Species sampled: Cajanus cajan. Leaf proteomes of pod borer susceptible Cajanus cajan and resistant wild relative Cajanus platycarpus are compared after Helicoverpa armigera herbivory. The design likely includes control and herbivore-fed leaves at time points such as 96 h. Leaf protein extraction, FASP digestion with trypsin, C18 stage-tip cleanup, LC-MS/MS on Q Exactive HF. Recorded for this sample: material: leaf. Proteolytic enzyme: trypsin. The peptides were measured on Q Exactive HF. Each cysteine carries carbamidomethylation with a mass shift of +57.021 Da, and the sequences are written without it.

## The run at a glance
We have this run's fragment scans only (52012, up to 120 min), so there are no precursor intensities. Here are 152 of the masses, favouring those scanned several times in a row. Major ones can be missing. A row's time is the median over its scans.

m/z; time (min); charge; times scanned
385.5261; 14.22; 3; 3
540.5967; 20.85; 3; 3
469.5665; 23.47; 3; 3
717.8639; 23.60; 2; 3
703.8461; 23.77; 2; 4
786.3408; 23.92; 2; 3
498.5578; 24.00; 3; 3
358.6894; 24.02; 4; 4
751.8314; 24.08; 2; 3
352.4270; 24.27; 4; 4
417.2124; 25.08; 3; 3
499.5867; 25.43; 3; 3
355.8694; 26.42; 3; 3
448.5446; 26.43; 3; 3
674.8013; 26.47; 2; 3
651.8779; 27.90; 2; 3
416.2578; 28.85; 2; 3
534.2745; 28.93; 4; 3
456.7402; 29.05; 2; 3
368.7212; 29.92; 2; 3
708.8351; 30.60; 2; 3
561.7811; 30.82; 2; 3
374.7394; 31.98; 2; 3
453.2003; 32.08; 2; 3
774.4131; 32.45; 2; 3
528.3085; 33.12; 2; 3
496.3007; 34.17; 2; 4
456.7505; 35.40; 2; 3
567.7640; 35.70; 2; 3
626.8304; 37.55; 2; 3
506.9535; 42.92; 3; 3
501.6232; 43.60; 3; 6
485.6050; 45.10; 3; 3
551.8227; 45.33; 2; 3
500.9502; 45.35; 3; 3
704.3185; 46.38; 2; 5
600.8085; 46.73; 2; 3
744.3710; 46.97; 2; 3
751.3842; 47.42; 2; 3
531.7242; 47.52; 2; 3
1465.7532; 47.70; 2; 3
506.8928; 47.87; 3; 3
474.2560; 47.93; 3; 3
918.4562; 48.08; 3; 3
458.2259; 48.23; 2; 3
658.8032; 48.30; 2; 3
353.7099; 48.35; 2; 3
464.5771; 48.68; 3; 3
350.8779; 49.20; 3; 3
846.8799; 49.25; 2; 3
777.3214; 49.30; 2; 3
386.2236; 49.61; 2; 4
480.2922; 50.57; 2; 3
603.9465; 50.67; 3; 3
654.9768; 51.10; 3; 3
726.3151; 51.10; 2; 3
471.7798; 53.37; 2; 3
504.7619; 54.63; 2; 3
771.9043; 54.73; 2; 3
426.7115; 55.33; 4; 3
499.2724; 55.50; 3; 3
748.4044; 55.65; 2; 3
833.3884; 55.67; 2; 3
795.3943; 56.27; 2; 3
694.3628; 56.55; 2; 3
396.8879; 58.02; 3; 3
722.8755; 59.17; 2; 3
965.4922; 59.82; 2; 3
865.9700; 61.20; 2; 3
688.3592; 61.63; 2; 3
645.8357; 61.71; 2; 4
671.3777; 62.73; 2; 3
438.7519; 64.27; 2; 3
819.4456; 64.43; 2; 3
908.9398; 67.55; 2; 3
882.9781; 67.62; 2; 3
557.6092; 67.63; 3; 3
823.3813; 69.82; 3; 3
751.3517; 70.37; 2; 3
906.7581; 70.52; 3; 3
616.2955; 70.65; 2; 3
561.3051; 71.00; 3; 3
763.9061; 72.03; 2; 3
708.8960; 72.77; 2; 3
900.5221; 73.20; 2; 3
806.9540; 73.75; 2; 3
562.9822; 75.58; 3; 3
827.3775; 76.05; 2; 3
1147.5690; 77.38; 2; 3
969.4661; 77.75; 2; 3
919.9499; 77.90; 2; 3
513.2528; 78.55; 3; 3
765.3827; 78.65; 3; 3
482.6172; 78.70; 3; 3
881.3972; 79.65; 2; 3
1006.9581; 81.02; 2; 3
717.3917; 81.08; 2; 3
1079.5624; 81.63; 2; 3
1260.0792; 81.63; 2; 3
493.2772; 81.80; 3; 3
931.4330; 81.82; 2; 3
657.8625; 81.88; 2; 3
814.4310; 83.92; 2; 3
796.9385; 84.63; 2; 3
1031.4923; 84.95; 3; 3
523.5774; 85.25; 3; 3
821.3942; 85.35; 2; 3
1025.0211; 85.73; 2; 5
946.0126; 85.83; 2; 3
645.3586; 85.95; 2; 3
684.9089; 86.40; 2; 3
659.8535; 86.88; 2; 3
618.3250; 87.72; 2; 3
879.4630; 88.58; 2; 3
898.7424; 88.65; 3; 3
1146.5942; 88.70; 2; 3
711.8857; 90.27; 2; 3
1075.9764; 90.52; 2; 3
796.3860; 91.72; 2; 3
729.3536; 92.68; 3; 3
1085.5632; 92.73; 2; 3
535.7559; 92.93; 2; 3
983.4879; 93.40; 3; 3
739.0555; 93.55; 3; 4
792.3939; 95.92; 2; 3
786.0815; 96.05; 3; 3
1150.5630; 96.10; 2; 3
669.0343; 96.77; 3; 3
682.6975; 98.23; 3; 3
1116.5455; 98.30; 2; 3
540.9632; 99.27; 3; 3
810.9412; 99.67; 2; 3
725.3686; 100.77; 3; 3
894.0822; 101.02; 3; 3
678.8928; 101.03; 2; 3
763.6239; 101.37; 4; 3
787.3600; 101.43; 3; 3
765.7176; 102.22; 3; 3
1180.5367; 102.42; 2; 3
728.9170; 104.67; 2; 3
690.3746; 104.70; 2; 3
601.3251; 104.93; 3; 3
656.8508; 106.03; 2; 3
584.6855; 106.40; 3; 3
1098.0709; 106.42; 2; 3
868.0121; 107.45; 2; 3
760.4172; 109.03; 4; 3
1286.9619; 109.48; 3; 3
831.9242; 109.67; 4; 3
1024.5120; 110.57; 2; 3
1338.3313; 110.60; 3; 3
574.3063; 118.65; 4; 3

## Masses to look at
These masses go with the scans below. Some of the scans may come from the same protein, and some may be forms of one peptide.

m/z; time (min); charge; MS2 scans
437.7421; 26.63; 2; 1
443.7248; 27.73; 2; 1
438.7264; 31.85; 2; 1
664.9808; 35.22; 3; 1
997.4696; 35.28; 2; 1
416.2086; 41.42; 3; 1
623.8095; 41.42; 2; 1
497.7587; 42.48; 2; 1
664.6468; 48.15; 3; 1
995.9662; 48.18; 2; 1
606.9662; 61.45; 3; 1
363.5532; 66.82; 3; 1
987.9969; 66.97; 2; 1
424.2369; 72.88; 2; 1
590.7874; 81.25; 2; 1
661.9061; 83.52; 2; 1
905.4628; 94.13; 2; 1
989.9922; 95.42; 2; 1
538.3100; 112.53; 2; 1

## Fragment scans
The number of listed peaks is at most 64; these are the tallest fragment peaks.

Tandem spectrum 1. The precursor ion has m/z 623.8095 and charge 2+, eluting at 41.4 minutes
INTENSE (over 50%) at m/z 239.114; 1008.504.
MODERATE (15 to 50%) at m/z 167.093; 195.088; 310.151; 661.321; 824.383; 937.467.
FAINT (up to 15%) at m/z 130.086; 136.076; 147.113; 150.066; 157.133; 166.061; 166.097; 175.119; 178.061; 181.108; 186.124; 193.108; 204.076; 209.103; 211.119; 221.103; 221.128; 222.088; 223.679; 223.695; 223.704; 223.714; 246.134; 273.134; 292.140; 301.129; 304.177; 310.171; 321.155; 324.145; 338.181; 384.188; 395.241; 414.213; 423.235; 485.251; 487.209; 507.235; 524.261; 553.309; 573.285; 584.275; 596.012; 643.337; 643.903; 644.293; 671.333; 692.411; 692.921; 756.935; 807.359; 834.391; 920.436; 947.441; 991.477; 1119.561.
Peak assignments: 1008.504 y7+; 239.114 b2+; 937.467 y6+; 824.383 y5+; 310.151 b3+; 661.321 y4+; 175.119 y1+; 524.261 y3+; 209.103 HA internal; 292.140 b3-H2O+; 211.119 a2+; 136.076 imm Y; 485.251 HAIY internal; 487.209 YHW internal; 301.129 YH internal; 221.103 b2-H2O+; 573.285 y8++; 338.181 y2+; 991.477 y7-NH3+; 414.213 IYH internal; 644.293 y4-NH3+; 324.145 HW internal; 423.235 b4+; 181.108 HA-CO internal; 507.235 y3-NH3+; 807.359 y5-NH3+; 273.134 YH-CO internal; 395.241 a4+; 920.436 y6-NH3+; 321.155 y2-NH3+
Proposed sequence: THAIYHWYR
Conf.: 99%
Other contenders: n/a
Source protein: Purple acid phosphatase (KK1_003579, A0A151SR68)

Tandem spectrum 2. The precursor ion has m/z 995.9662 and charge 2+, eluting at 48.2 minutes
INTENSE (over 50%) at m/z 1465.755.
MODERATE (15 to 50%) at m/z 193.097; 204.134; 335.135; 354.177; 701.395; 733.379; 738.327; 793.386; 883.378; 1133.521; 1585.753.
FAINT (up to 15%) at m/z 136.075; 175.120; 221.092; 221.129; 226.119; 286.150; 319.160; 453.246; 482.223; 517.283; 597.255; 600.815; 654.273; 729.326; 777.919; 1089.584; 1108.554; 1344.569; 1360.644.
Peak assignments: 1133.521 y10+; 1585.753 y14+; 204.134 y2+; 193.097 a2+; 883.378 y8+; 335.135 b3+; 793.386 y14++; 354.177 PQQ internal; 482.223 y4+; 654.273 y6+; 597.255 y5+; 226.119 PQ internal; 1360.644 y12+; 1108.554 b10+; 319.160 y3+; 453.246 PQQV internal; 221.092 b2+; 136.075 imm Y
Proposed sequence: GYNAPQQVHLTQGDYDGK
Conf.: 99%
Other contenders: n/a
Source protein: Purple acid phosphatase (KK1_003579, A0A151SR68)

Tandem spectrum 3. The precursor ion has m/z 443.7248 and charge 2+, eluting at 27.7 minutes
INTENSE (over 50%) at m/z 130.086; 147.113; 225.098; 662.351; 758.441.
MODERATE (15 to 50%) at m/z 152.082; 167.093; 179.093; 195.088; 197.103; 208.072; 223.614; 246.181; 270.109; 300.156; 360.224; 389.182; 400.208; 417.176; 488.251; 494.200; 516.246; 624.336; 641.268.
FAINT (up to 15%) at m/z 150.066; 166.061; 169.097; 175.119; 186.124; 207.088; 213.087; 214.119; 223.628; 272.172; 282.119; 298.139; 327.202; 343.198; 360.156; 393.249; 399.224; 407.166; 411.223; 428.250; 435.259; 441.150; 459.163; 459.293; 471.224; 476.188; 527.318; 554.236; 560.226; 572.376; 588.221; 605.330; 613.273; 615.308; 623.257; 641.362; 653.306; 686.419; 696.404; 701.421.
Peak assignments: 225.098 b2+; 147.113 y1+; 130.086 y1-NH3+; 662.351 y6+; 270.109 GPD internal; 641.268 b6+; 195.088 HG internal; 246.181 y2+; 197.103 a2+; 167.093 HG-CO internal; 494.200 b5+; 417.176 GPDF internal; 400.208 y7++; 360.156 PDF internal; 613.273 a6+; 282.119 b3+; 623.257 b6-H2O+; 393.249 y3+; 207.088 b2-H2O+; 213.087 PD internal; 605.330 y5+; 407.166 HGPD internal; 476.188 b5-H2O+
Proposed sequence: SHGPDFVK
Conf.: 99%
Other contenders: n/a
Source protein: Glycosyltransferase (KK1_044106, A0A151QX22)
Another precursor seems to contribute: KGELVNVK, 2+, precursor 443.77. Ions: 186.124 b2+; 360.224 y3+; 428.250 b4+; 459.293 y4+; 527.318 b5+; 572.376 y5+; 641.362 b6+; 701.421 y6+; 758.441 y7+

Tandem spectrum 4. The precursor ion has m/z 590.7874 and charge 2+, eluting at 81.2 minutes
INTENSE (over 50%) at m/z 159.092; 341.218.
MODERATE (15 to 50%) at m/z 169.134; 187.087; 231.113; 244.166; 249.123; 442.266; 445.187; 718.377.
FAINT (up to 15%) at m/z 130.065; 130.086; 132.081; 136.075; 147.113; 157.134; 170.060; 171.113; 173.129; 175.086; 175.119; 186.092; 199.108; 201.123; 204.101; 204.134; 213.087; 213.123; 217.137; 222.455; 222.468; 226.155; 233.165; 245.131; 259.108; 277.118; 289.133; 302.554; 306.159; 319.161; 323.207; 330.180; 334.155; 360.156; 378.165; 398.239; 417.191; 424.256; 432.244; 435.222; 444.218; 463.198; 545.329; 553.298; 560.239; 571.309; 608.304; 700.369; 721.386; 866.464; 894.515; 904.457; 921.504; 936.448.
Peak assignments: 341.218 y3+; 159.092 imm W; 244.166 y2+; 718.377 y6+; 249.123 a2+; 442.266 y4+; 445.187 b3-H2O+; 904.457 y7+; 147.113 y1+; 277.118 b2+; 571.309 y5+; 306.159 FW-CO internal; 226.155 y2-H2O+; 553.298 y5-H2O+; 130.086 y1-NH3+; 199.108 TP internal; 323.207 y3-H2O+; 444.218 y7-NH3++; 171.113 TP-CO internal; 334.155 FW internal; 259.108 b2-H2O+; 424.256 y4-H2O+; 360.156 FET-H2O internal; 700.369 y6-H2O+; 463.198 b3+; 378.165 FET internal; 213.123 y4-NH3++
Proposed sequence: EFWFETPPK
Conf.: 99%
Other contenders: n/a
Source protein: Purple acid phosphatase (KK1_003579, A0A151SR68)

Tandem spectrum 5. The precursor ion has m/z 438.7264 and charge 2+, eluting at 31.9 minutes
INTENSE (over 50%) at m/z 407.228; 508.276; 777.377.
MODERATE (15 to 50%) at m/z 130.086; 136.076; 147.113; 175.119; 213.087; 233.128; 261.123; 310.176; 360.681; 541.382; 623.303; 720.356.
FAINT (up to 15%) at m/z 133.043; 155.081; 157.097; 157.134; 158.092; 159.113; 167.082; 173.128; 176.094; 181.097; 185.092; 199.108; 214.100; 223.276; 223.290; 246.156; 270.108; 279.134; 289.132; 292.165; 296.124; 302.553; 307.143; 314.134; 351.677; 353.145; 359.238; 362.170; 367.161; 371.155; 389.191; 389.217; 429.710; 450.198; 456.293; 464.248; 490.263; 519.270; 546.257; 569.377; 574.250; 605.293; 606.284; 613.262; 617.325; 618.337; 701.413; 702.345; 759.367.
Peak assignments: 407.228 y3+; 777.377 y7+; 508.276 y4+; 623.303 y5+; 360.681 y6++; 147.113 y1+; 720.356 y6+; 130.086 y1-NH3+; 233.128 PY-CO internal; 310.176 y2+; 213.087 PD internal; 136.076 imm Y; 261.123 PY internal; 314.134 PDT internal; 605.293 y5-H2O+; 490.263 y4-H2O+; 157.097 b2+; 759.367 y7-H2O+; 270.108 GPD internal; 185.092 PD-CO internal; 351.677 y6-H2O++; 155.081 GP internal; 371.155 GPDT internal; 389.217 y3-H2O+; 296.124 PDT-H2O internal; 702.345 y6-H2O+; 199.108 TP internal; 362.170 TPY internal; 292.165 y2-H2O+; 574.250 PDTPY internal; 181.097 TP-H2O internal; 389.191 y7++
Proposed sequence: VGPDTPYK
Conf.: 99%
Other contenders: n/a
Source protein: Purple acid phosphatase (KK1_003579, A0A151SR68)

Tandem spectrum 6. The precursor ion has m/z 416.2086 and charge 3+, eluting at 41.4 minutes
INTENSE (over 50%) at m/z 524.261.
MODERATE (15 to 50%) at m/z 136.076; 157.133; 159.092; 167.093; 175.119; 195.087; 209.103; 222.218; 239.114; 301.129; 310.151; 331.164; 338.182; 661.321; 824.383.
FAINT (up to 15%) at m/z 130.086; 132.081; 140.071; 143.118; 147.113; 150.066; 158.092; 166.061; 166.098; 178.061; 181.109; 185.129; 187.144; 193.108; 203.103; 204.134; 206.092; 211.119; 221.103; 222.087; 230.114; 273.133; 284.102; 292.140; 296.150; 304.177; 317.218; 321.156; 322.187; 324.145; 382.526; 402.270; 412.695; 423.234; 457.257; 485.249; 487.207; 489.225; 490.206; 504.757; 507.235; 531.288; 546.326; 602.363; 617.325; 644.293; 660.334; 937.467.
Same neutral mass as scan 1, at another charge and at about the same time. Recurring here: scan 1's b3+, b4+, y1+, y2+, y3+, y4+, y5+ and y6+.
Peak assignments: 524.261 y3+; 175.119 y1+; 824.383 y5+; 661.321 y4+; 136.076 imm Y; 338.182 y2+; 239.114 b2+; 331.164 y4++; 310.151 b3+; 159.092 imm W; 157.133 AI-CO internal; 209.103 HA internal; 301.129 YH internal; 485.249 HAIY internal; 423.234 b4+; 382.526 y8+++; 322.187 HAI internal; 412.695 y5++; 321.156 y2-NH3+; 507.235 y3-NH3+; 504.757 y7++; 937.467 y6+; 158.092 y1-NH3+; 273.133 YH-CO internal; 221.103 b2-H2O+; 487.207 YHW internal; 185.129 AI internal; 181.109 HA-CO internal; 324.145 HW internal; 292.140 b3-H2O+; 296.150 HW-CO internal; 211.119 a2+; 644.293 y4-NH3+
Proposed sequence: THAIYHWYR
Conf.: 99%
Other contenders: n/a
Source protein: Purple acid phosphatase (KK1_003579, A0A151SR68)

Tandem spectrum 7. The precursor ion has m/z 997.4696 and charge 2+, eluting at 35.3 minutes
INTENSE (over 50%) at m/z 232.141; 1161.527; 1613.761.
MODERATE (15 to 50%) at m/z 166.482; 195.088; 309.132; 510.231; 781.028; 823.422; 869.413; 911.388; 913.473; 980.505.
Peak assignments: 232.141 y2+; 1613.761 y14+; 1161.527 y10+; 911.388 y8+; 309.132 b3+; 510.231 y4+; 195.088 b2+
Proposed sequence: GHNAPQQVHITQGDYDGR isolated at M+1
Conf.: 90%
Other contenders: n/a
Source protein: Purple acid phosphatase (KK1_003579, A0A151SR68)

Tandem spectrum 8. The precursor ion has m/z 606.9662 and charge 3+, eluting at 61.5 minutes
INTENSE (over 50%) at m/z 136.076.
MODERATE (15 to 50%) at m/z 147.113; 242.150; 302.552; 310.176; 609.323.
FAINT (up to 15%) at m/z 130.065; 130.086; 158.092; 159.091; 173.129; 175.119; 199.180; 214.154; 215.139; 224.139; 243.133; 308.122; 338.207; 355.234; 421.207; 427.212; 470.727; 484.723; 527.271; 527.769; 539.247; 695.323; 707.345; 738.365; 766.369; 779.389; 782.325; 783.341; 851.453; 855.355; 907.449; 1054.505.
Peak assignments: 136.076 imm Y; 310.176 y2+; 147.113 y1+; 609.323 y5+; 130.086 y1-NH3+; 738.365 y6+; 215.139 IE-CO internal; 695.323 b6+; 308.122 b3+; 855.355 b7+; 421.207 b4+; 851.453 y7+; 243.133 IE internal; 484.723 b8++
Proposed sequence: SGYIHHCLIEGLEYK
Conf.: 99%
Other contenders: n/a
Source protein: Purple acid phosphatase (KK1_003579, A0A151SR68)

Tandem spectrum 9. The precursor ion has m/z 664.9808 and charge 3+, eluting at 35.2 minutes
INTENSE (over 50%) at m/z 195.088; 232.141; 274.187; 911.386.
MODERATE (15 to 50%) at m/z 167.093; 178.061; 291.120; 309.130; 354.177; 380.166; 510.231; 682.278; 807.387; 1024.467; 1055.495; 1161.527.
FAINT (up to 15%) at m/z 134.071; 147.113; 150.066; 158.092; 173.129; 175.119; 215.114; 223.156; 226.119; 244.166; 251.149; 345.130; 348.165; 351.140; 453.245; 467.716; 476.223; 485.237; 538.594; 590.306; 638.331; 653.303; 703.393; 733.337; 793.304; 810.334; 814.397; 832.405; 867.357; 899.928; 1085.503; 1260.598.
Peak assignments: 195.088 b2+; 911.386 y8+; 232.141 y2+; 1161.527 y10+; 1024.467 y9+; 167.093 a2+; 309.130 b3+; 510.231 y4+; 807.387 y14++; 354.177 PQQ internal; 380.166 b4+; 291.120 b3-H2O+; 682.278 y6+; 1260.598 y11+; 832.405 b8+; 226.119 PQ internal; 810.334 y7+; 175.119 y1+; 158.092 y1-NH3+; 453.245 PQQV internal; 590.306 PQQVH internal; 215.114 y2-NH3+; 485.237 b9++; 733.337 b7+; 814.397 b8-H2O+; 251.149 HI internal; 899.928 y16++; 793.304 y7-NH3+; 703.393 PQQVHI internal; 223.156 HI-CO internal
Proposed sequence: GHNAPQQVHITQGDYDGR
Conf.: 99%
Other contenders: n/a
Source protein: Purple acid phosphatase (KK1_003579, A0A151SR68)

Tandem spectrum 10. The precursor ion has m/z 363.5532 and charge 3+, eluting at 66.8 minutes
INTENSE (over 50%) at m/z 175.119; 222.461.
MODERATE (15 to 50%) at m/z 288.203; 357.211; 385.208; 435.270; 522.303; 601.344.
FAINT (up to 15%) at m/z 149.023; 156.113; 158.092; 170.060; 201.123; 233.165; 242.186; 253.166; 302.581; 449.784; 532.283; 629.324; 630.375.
Peak assignments: 175.119 y1+; 522.303 y4+; 601.344 y5-H2O+; 435.270 y3+; 288.203 y2+; 357.211 b3+; 158.092 y1-NH3+; 242.186 b2+
Proposed sequence: LKDLPSFIR
Conf.: 99%
Other contenders: n/a
Source protein: Glycosyltransferase (KK1_044106, A0A151QX22)

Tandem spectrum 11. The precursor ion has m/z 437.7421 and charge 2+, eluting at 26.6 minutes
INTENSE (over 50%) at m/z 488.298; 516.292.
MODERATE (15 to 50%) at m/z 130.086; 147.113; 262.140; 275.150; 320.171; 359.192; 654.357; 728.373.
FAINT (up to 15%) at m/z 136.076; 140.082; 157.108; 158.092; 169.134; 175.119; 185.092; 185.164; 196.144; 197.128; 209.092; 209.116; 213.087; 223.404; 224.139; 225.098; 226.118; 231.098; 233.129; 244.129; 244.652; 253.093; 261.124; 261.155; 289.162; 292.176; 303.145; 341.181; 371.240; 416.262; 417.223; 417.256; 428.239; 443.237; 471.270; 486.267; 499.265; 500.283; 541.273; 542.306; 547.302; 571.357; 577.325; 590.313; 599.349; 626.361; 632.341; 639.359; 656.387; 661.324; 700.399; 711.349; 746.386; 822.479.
Peak assignments: 488.298 a4+; 516.292 b4+; 359.192 y3+; 320.171 b2+; 728.373 b6+; 130.086 y1-NH3+; 147.113 y1+; 262.140 y2+; 213.087 PD internal; 169.134 PV-CO internal; 303.145 b2-NH3+; 136.076 imm Y; 499.265 b4-NH3+; 197.128 PV internal; 292.176 a2+; 417.223 b3+; 185.092 PD-CO internal; 341.181 y3-H2O+; 233.129 YP-CO internal; 244.129 y2-H2O+; 711.349 b6-NH3+; 261.124 YP internal
Proposed sequence: RYPVPDK
Conf.: 99%
Other contenders: n/a
Source protein: Purple acid phosphatase (KK1_003579, A0A151SR68)

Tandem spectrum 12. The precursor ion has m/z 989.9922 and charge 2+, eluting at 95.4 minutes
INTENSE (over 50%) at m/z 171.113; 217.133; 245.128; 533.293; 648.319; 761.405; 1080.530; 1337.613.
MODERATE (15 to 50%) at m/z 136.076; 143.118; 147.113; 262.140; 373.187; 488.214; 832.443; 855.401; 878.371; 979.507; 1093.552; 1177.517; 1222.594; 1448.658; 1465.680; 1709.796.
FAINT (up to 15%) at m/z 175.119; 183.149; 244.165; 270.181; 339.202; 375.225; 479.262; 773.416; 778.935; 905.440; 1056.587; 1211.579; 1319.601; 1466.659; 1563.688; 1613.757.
Peak assignments: 217.133 PF-CO internal; 533.293 y5+; 1337.613 y12+; 171.113 b2+; 761.405 y7+; 245.128 PF internal; 648.319 y6+; 262.140 y2+; 832.443 y8+; 1709.796 y15+; 979.507 y9+; 1093.552 y10+; 373.187 PFQ internal; 143.118 a2+; 855.401 y15++; 488.214 PFQD internal; 1448.658 y13-NH3+; 1222.594 y11+; 147.113 y1+; 1465.680 y13+; 270.181 b3+; 1319.601 y12-H2O+; 375.225 y3+
Proposed sequence: GIVPFQDENFALDGTLDK
Conf.: 99%
Other contenders: n/a
Source protein: Glycosyltransferase (KK1_044106, A0A151QX22)

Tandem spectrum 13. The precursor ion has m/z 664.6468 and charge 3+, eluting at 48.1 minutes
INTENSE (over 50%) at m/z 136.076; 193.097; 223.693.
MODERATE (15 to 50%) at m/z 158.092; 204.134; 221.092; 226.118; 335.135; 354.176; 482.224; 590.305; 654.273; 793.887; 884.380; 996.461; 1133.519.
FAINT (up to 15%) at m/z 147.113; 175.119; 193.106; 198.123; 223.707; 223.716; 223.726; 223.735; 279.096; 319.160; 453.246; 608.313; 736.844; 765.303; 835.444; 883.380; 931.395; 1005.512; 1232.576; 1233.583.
Peak assignments: 193.097 a2+; 136.076 imm Y; 204.134 y2+; 221.092 b2+; 226.118 PQ internal; 354.176 PQQ internal; 1133.519 y10+; 482.224 y4+; 884.380 y8+ iso1; 654.273 y6+; 590.305 PQQVH internal; 335.135 b3+; 996.461 y9+; 883.380 y8+; 453.246 PQQV internal; 319.160 y3+; 765.303 y7-NH3+; 147.113 y1+; 198.123 PQ-CO internal; 279.096 DY internal
Proposed sequence: GYNAPQQVHLTQGDYDGK isolated at M+1
Conf.: 98%
Other contenders: n/a
Source protein: Purple acid phosphatase (KK1_003579, A0A151SR68)

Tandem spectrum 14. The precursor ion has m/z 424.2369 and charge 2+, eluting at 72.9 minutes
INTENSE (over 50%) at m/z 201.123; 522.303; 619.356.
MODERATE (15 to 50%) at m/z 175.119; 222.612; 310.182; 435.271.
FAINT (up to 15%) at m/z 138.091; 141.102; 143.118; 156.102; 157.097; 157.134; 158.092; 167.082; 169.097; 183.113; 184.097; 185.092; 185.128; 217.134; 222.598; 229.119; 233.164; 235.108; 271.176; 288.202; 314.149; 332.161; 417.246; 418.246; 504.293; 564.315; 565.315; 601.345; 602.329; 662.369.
Compared with scan 10, this peptide measures about 241.18 Da lighter. Shared peaks include scan 10's y1+, y2+, y3+ and y4+.
Peak assignments: 522.303 y4+; 619.356 y5+; 201.123 a2+; 310.182 y5++; 435.271 y3+; 175.119 y1+; 157.097 PS-CO internal; 601.345 y5-H2O+; 602.329 y5-NH3+; 418.246 y3-NH3+; 271.176 y2-NH3+; 314.149 PSF-H2O internal; 332.161 PSF internal; 185.092 PS internal; 167.082 PS-H2O internal; 504.293 y4-H2O+; 288.202 y2+; 229.119 b2+; 235.108 SF internal; 158.092 y1-NH3+
Proposed sequence: DLPSFIR
Conf.: 85%
Other contenders: DIPSFIR - 10%
The I/L forms fit the peaks equally well.
Source protein: Glycosyltransferase (KK1_044106, A0A151QX22)

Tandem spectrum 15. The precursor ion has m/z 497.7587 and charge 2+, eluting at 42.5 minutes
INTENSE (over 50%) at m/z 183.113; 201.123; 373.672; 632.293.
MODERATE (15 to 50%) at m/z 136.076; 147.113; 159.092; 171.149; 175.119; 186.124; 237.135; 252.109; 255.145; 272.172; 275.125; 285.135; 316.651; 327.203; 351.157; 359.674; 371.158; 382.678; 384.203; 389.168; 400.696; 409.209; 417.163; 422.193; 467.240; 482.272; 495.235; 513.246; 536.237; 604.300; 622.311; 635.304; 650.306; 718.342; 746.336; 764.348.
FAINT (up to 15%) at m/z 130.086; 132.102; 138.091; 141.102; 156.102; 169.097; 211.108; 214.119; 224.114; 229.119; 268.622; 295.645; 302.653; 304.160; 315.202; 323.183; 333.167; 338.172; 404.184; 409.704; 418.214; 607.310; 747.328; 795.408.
Peak assignments: 201.123 a2+; 373.672 b6-H2O++; 632.293 b5-H2O+; 746.336 b6-H2O+; 384.203 VFH internal; 650.306 b5+; 495.235 b4-H2O+; 764.348 b6+; 482.272 y4+; 536.237 FHHN internal; 422.193 FHH internal; 327.203 y3-H2O+; 382.678 b6++; 389.168 HHN internal; 513.246 b4+; 316.651 b5-H2O++; 622.311 a5+; 132.102 y1+; 747.328 b6-NH3+; 229.119 b2+; 211.108 b2-H2O+
Proposed sequence: EVFHHNVI
Conf.: 99%
Other contenders: n/a
Source protein: Glycosyltransferase (KK1_044106, A0A151QX22)

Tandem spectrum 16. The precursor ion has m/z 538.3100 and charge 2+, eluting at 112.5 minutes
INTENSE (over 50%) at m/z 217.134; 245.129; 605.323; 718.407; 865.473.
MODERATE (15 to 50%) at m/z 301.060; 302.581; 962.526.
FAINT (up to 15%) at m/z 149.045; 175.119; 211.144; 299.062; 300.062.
Peak assignments: 718.407 y5+; 865.473 y6+; 605.323 y4+; 245.129 PF internal; 217.134 PF-CO internal; 962.526 y7+; 175.119 y1+; 211.144 b2+
Proposed sequence: LPFLWIMR
Conf.: 99%
Other contenders: n/a
Source protein: Glycosyltransferase (KK1_044106, A0A151QX22)

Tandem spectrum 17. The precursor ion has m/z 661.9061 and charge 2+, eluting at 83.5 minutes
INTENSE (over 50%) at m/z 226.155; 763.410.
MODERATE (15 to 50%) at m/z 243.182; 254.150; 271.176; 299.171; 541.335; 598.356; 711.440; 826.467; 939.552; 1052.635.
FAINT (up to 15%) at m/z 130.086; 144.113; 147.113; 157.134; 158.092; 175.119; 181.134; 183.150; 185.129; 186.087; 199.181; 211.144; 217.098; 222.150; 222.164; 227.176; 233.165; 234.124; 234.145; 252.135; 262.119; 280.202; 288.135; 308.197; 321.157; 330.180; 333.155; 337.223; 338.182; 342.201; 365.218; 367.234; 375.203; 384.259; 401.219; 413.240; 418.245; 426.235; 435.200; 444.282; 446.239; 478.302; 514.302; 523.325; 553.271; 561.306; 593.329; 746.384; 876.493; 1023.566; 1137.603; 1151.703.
Peak assignments: none made
Proposed sequence: no peptide assigned
Several fragments fit a peptide of similar m/z: LANFIPLTNYR, 2+, precursor 661.37. Ions: 175.119 y1+; 185.129 b2+; 299.171 b3+; 338.182 y2+; 446.239 b4+; 553.271 y4+; 763.410 y6+; 876.493 y7+; 1023.566 y8+; 1137.603 y9+

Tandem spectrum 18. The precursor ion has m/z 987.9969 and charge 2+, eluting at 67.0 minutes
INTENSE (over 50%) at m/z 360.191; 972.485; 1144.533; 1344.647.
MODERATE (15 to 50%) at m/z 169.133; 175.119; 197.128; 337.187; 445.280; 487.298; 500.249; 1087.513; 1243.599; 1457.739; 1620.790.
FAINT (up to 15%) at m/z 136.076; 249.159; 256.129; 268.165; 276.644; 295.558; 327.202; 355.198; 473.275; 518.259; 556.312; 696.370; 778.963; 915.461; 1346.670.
Peak assignments: 1144.533 y12+; 1344.647 y14+; 972.485 y10+; 360.191 PVY internal; 169.133 PV-CO internal; 1243.599 y13+; 197.128 PV internal; 1457.739 y15+; 337.187 b4-H2O+; 487.298 y5+; 500.249 b5-H2O+; 1087.513 y11+; 1620.790 y16+; 175.119 y1+; 256.129 b3+; 136.076 imm Y; 518.259 b5+; 915.461 y9+; 473.275 PVYI internal; 355.198 b4+; 327.202 a4+; 268.165 APV internal
Proposed sequence: SAPVYITVGDGGNQEGLAAR
Conf.: 99%
Other contenders: n/a
Source protein: Purple acid phosphatase (KK1_003579, A0A151SR68)

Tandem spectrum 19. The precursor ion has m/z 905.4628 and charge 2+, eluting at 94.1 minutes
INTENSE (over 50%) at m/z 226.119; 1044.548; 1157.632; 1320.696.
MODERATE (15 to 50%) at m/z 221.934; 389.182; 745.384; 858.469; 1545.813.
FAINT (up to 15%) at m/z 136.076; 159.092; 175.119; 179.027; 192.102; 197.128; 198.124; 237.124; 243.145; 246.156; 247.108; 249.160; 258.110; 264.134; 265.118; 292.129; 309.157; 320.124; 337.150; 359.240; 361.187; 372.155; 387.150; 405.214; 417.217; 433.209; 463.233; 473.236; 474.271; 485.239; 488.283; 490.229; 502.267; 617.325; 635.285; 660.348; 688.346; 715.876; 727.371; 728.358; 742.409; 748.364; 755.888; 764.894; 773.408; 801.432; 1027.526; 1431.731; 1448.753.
Peak assignments: 1044.548 y8+; 1320.696 y10+; 226.119 PQ internal; 1157.632 y9+; 389.182 PQY internal; 858.469 y7+; 745.384 y6+; 1545.813 y12+; 502.267 PQYI internal; 1448.753 y11+; 175.119 y1+; 198.124 PQ-CO internal; 136.076 imm Y; 617.325 y5+; 488.283 y4+; 237.124 a2+; 1431.731 y11-NH3+; 359.240 y3+; 728.358 y6-NH3+; 688.346 PQYIW internal; 292.129 QY internal; 159.092 imm W; 265.118 b2+; 715.876 y11-H2O++; 801.432 PQYIWL internal; 773.408 y12++; 1027.526 y8-NH3+; 463.233 YIW internal; 635.285 b5-H2O+; 246.156 y2+; 727.371 y6-H2O+; 748.364 b6-H2O+; 490.229 b4+; 247.108 b2-H2O+; 405.214 QYI internal; 764.894 y12-NH3++; 264.134 QY-CO internal; 387.150 QEE internal; 258.110 QE internal
Proposed sequence: YTPQYIWLQEELAR
Conf.: 99%
Other contenders: n/a
Source protein: Purple acid phosphatase (KK1_003579, A0A151SR68)

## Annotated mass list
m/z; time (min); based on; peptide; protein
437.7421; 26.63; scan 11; RYPVPDK; Purple acid phosphatase (A0A151SR68)
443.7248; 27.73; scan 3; SHGPDFVK; Glycosyltransferase (A0A151QX22)
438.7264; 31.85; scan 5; VGPDTPYK; Purple acid phosphatase (A0A151SR68)
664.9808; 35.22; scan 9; GHNAPQQVHITQGDYDGR; Purple acid phosphatase (A0A151SR68)
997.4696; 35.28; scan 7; GHNAPQQVHITQGDYDGR isolated at M+1; Purple acid phosphatase (A0A151SR68)
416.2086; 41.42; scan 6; THAIYHWYR; Purple acid phosphatase (A0A151SR68)
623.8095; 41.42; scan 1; THAIYHWYR; Purple acid phosphatase (A0A151SR68)
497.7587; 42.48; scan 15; EVFHHNVI; Glycosyltransferase (A0A151QX22)
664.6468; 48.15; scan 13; GYNAPQQVHLTQGDYDGK isolated at M+1; Purple acid phosphatase (A0A151SR68)
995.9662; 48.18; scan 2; GYNAPQQVHLTQGDYDGK; Purple acid phosphatase (A0A151SR68)
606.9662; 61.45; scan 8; SGYIHHCLIEGLEYK; Purple acid phosphatase (A0A151SR68)
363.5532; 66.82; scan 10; LKDLPSFIR; Glycosyltransferase (A0A151QX22)
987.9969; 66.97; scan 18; SAPVYITVGDGGNQEGLAAR; Purple acid phosphatase (A0A151SR68)
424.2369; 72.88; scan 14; DLPSFIR; Glycosyltransferase (A0A151QX22)
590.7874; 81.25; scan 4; EFWFETPPK; Purple acid phosphatase (A0A151SR68)
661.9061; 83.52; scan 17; unknown; -
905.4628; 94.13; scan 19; YTPQYIWLQEELAR; Purple acid phosphatase (A0A151SR68)
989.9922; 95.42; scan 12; GIVPFQDENFALDGTLDK; Glycosyltransferase (A0A151QX22)
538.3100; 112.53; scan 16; LPFLWIMR; Glycosyltransferase (A0A151QX22)

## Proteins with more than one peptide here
- Scans 1, 2, 4, 5, 6, 7, 8, 9, 11, 13, 18 and 19: 9 peptides of Purple acid phosphatase (KK1_003579, A0A151SR68). These scans cover residues 13-30, 103-119, 248-261, 334-340, 387-395, 449-466, 510-524 and 777-796 of its 873 residues.
- Scans 3, 10, 12, 14, 15 and 16: 6 peptides of Glycosyltransferase (KK1_044106, A0A151QX22). These scans cover residues 29-36, 139-156, 169-177, 299-306 and 450-457 of its 457 residues.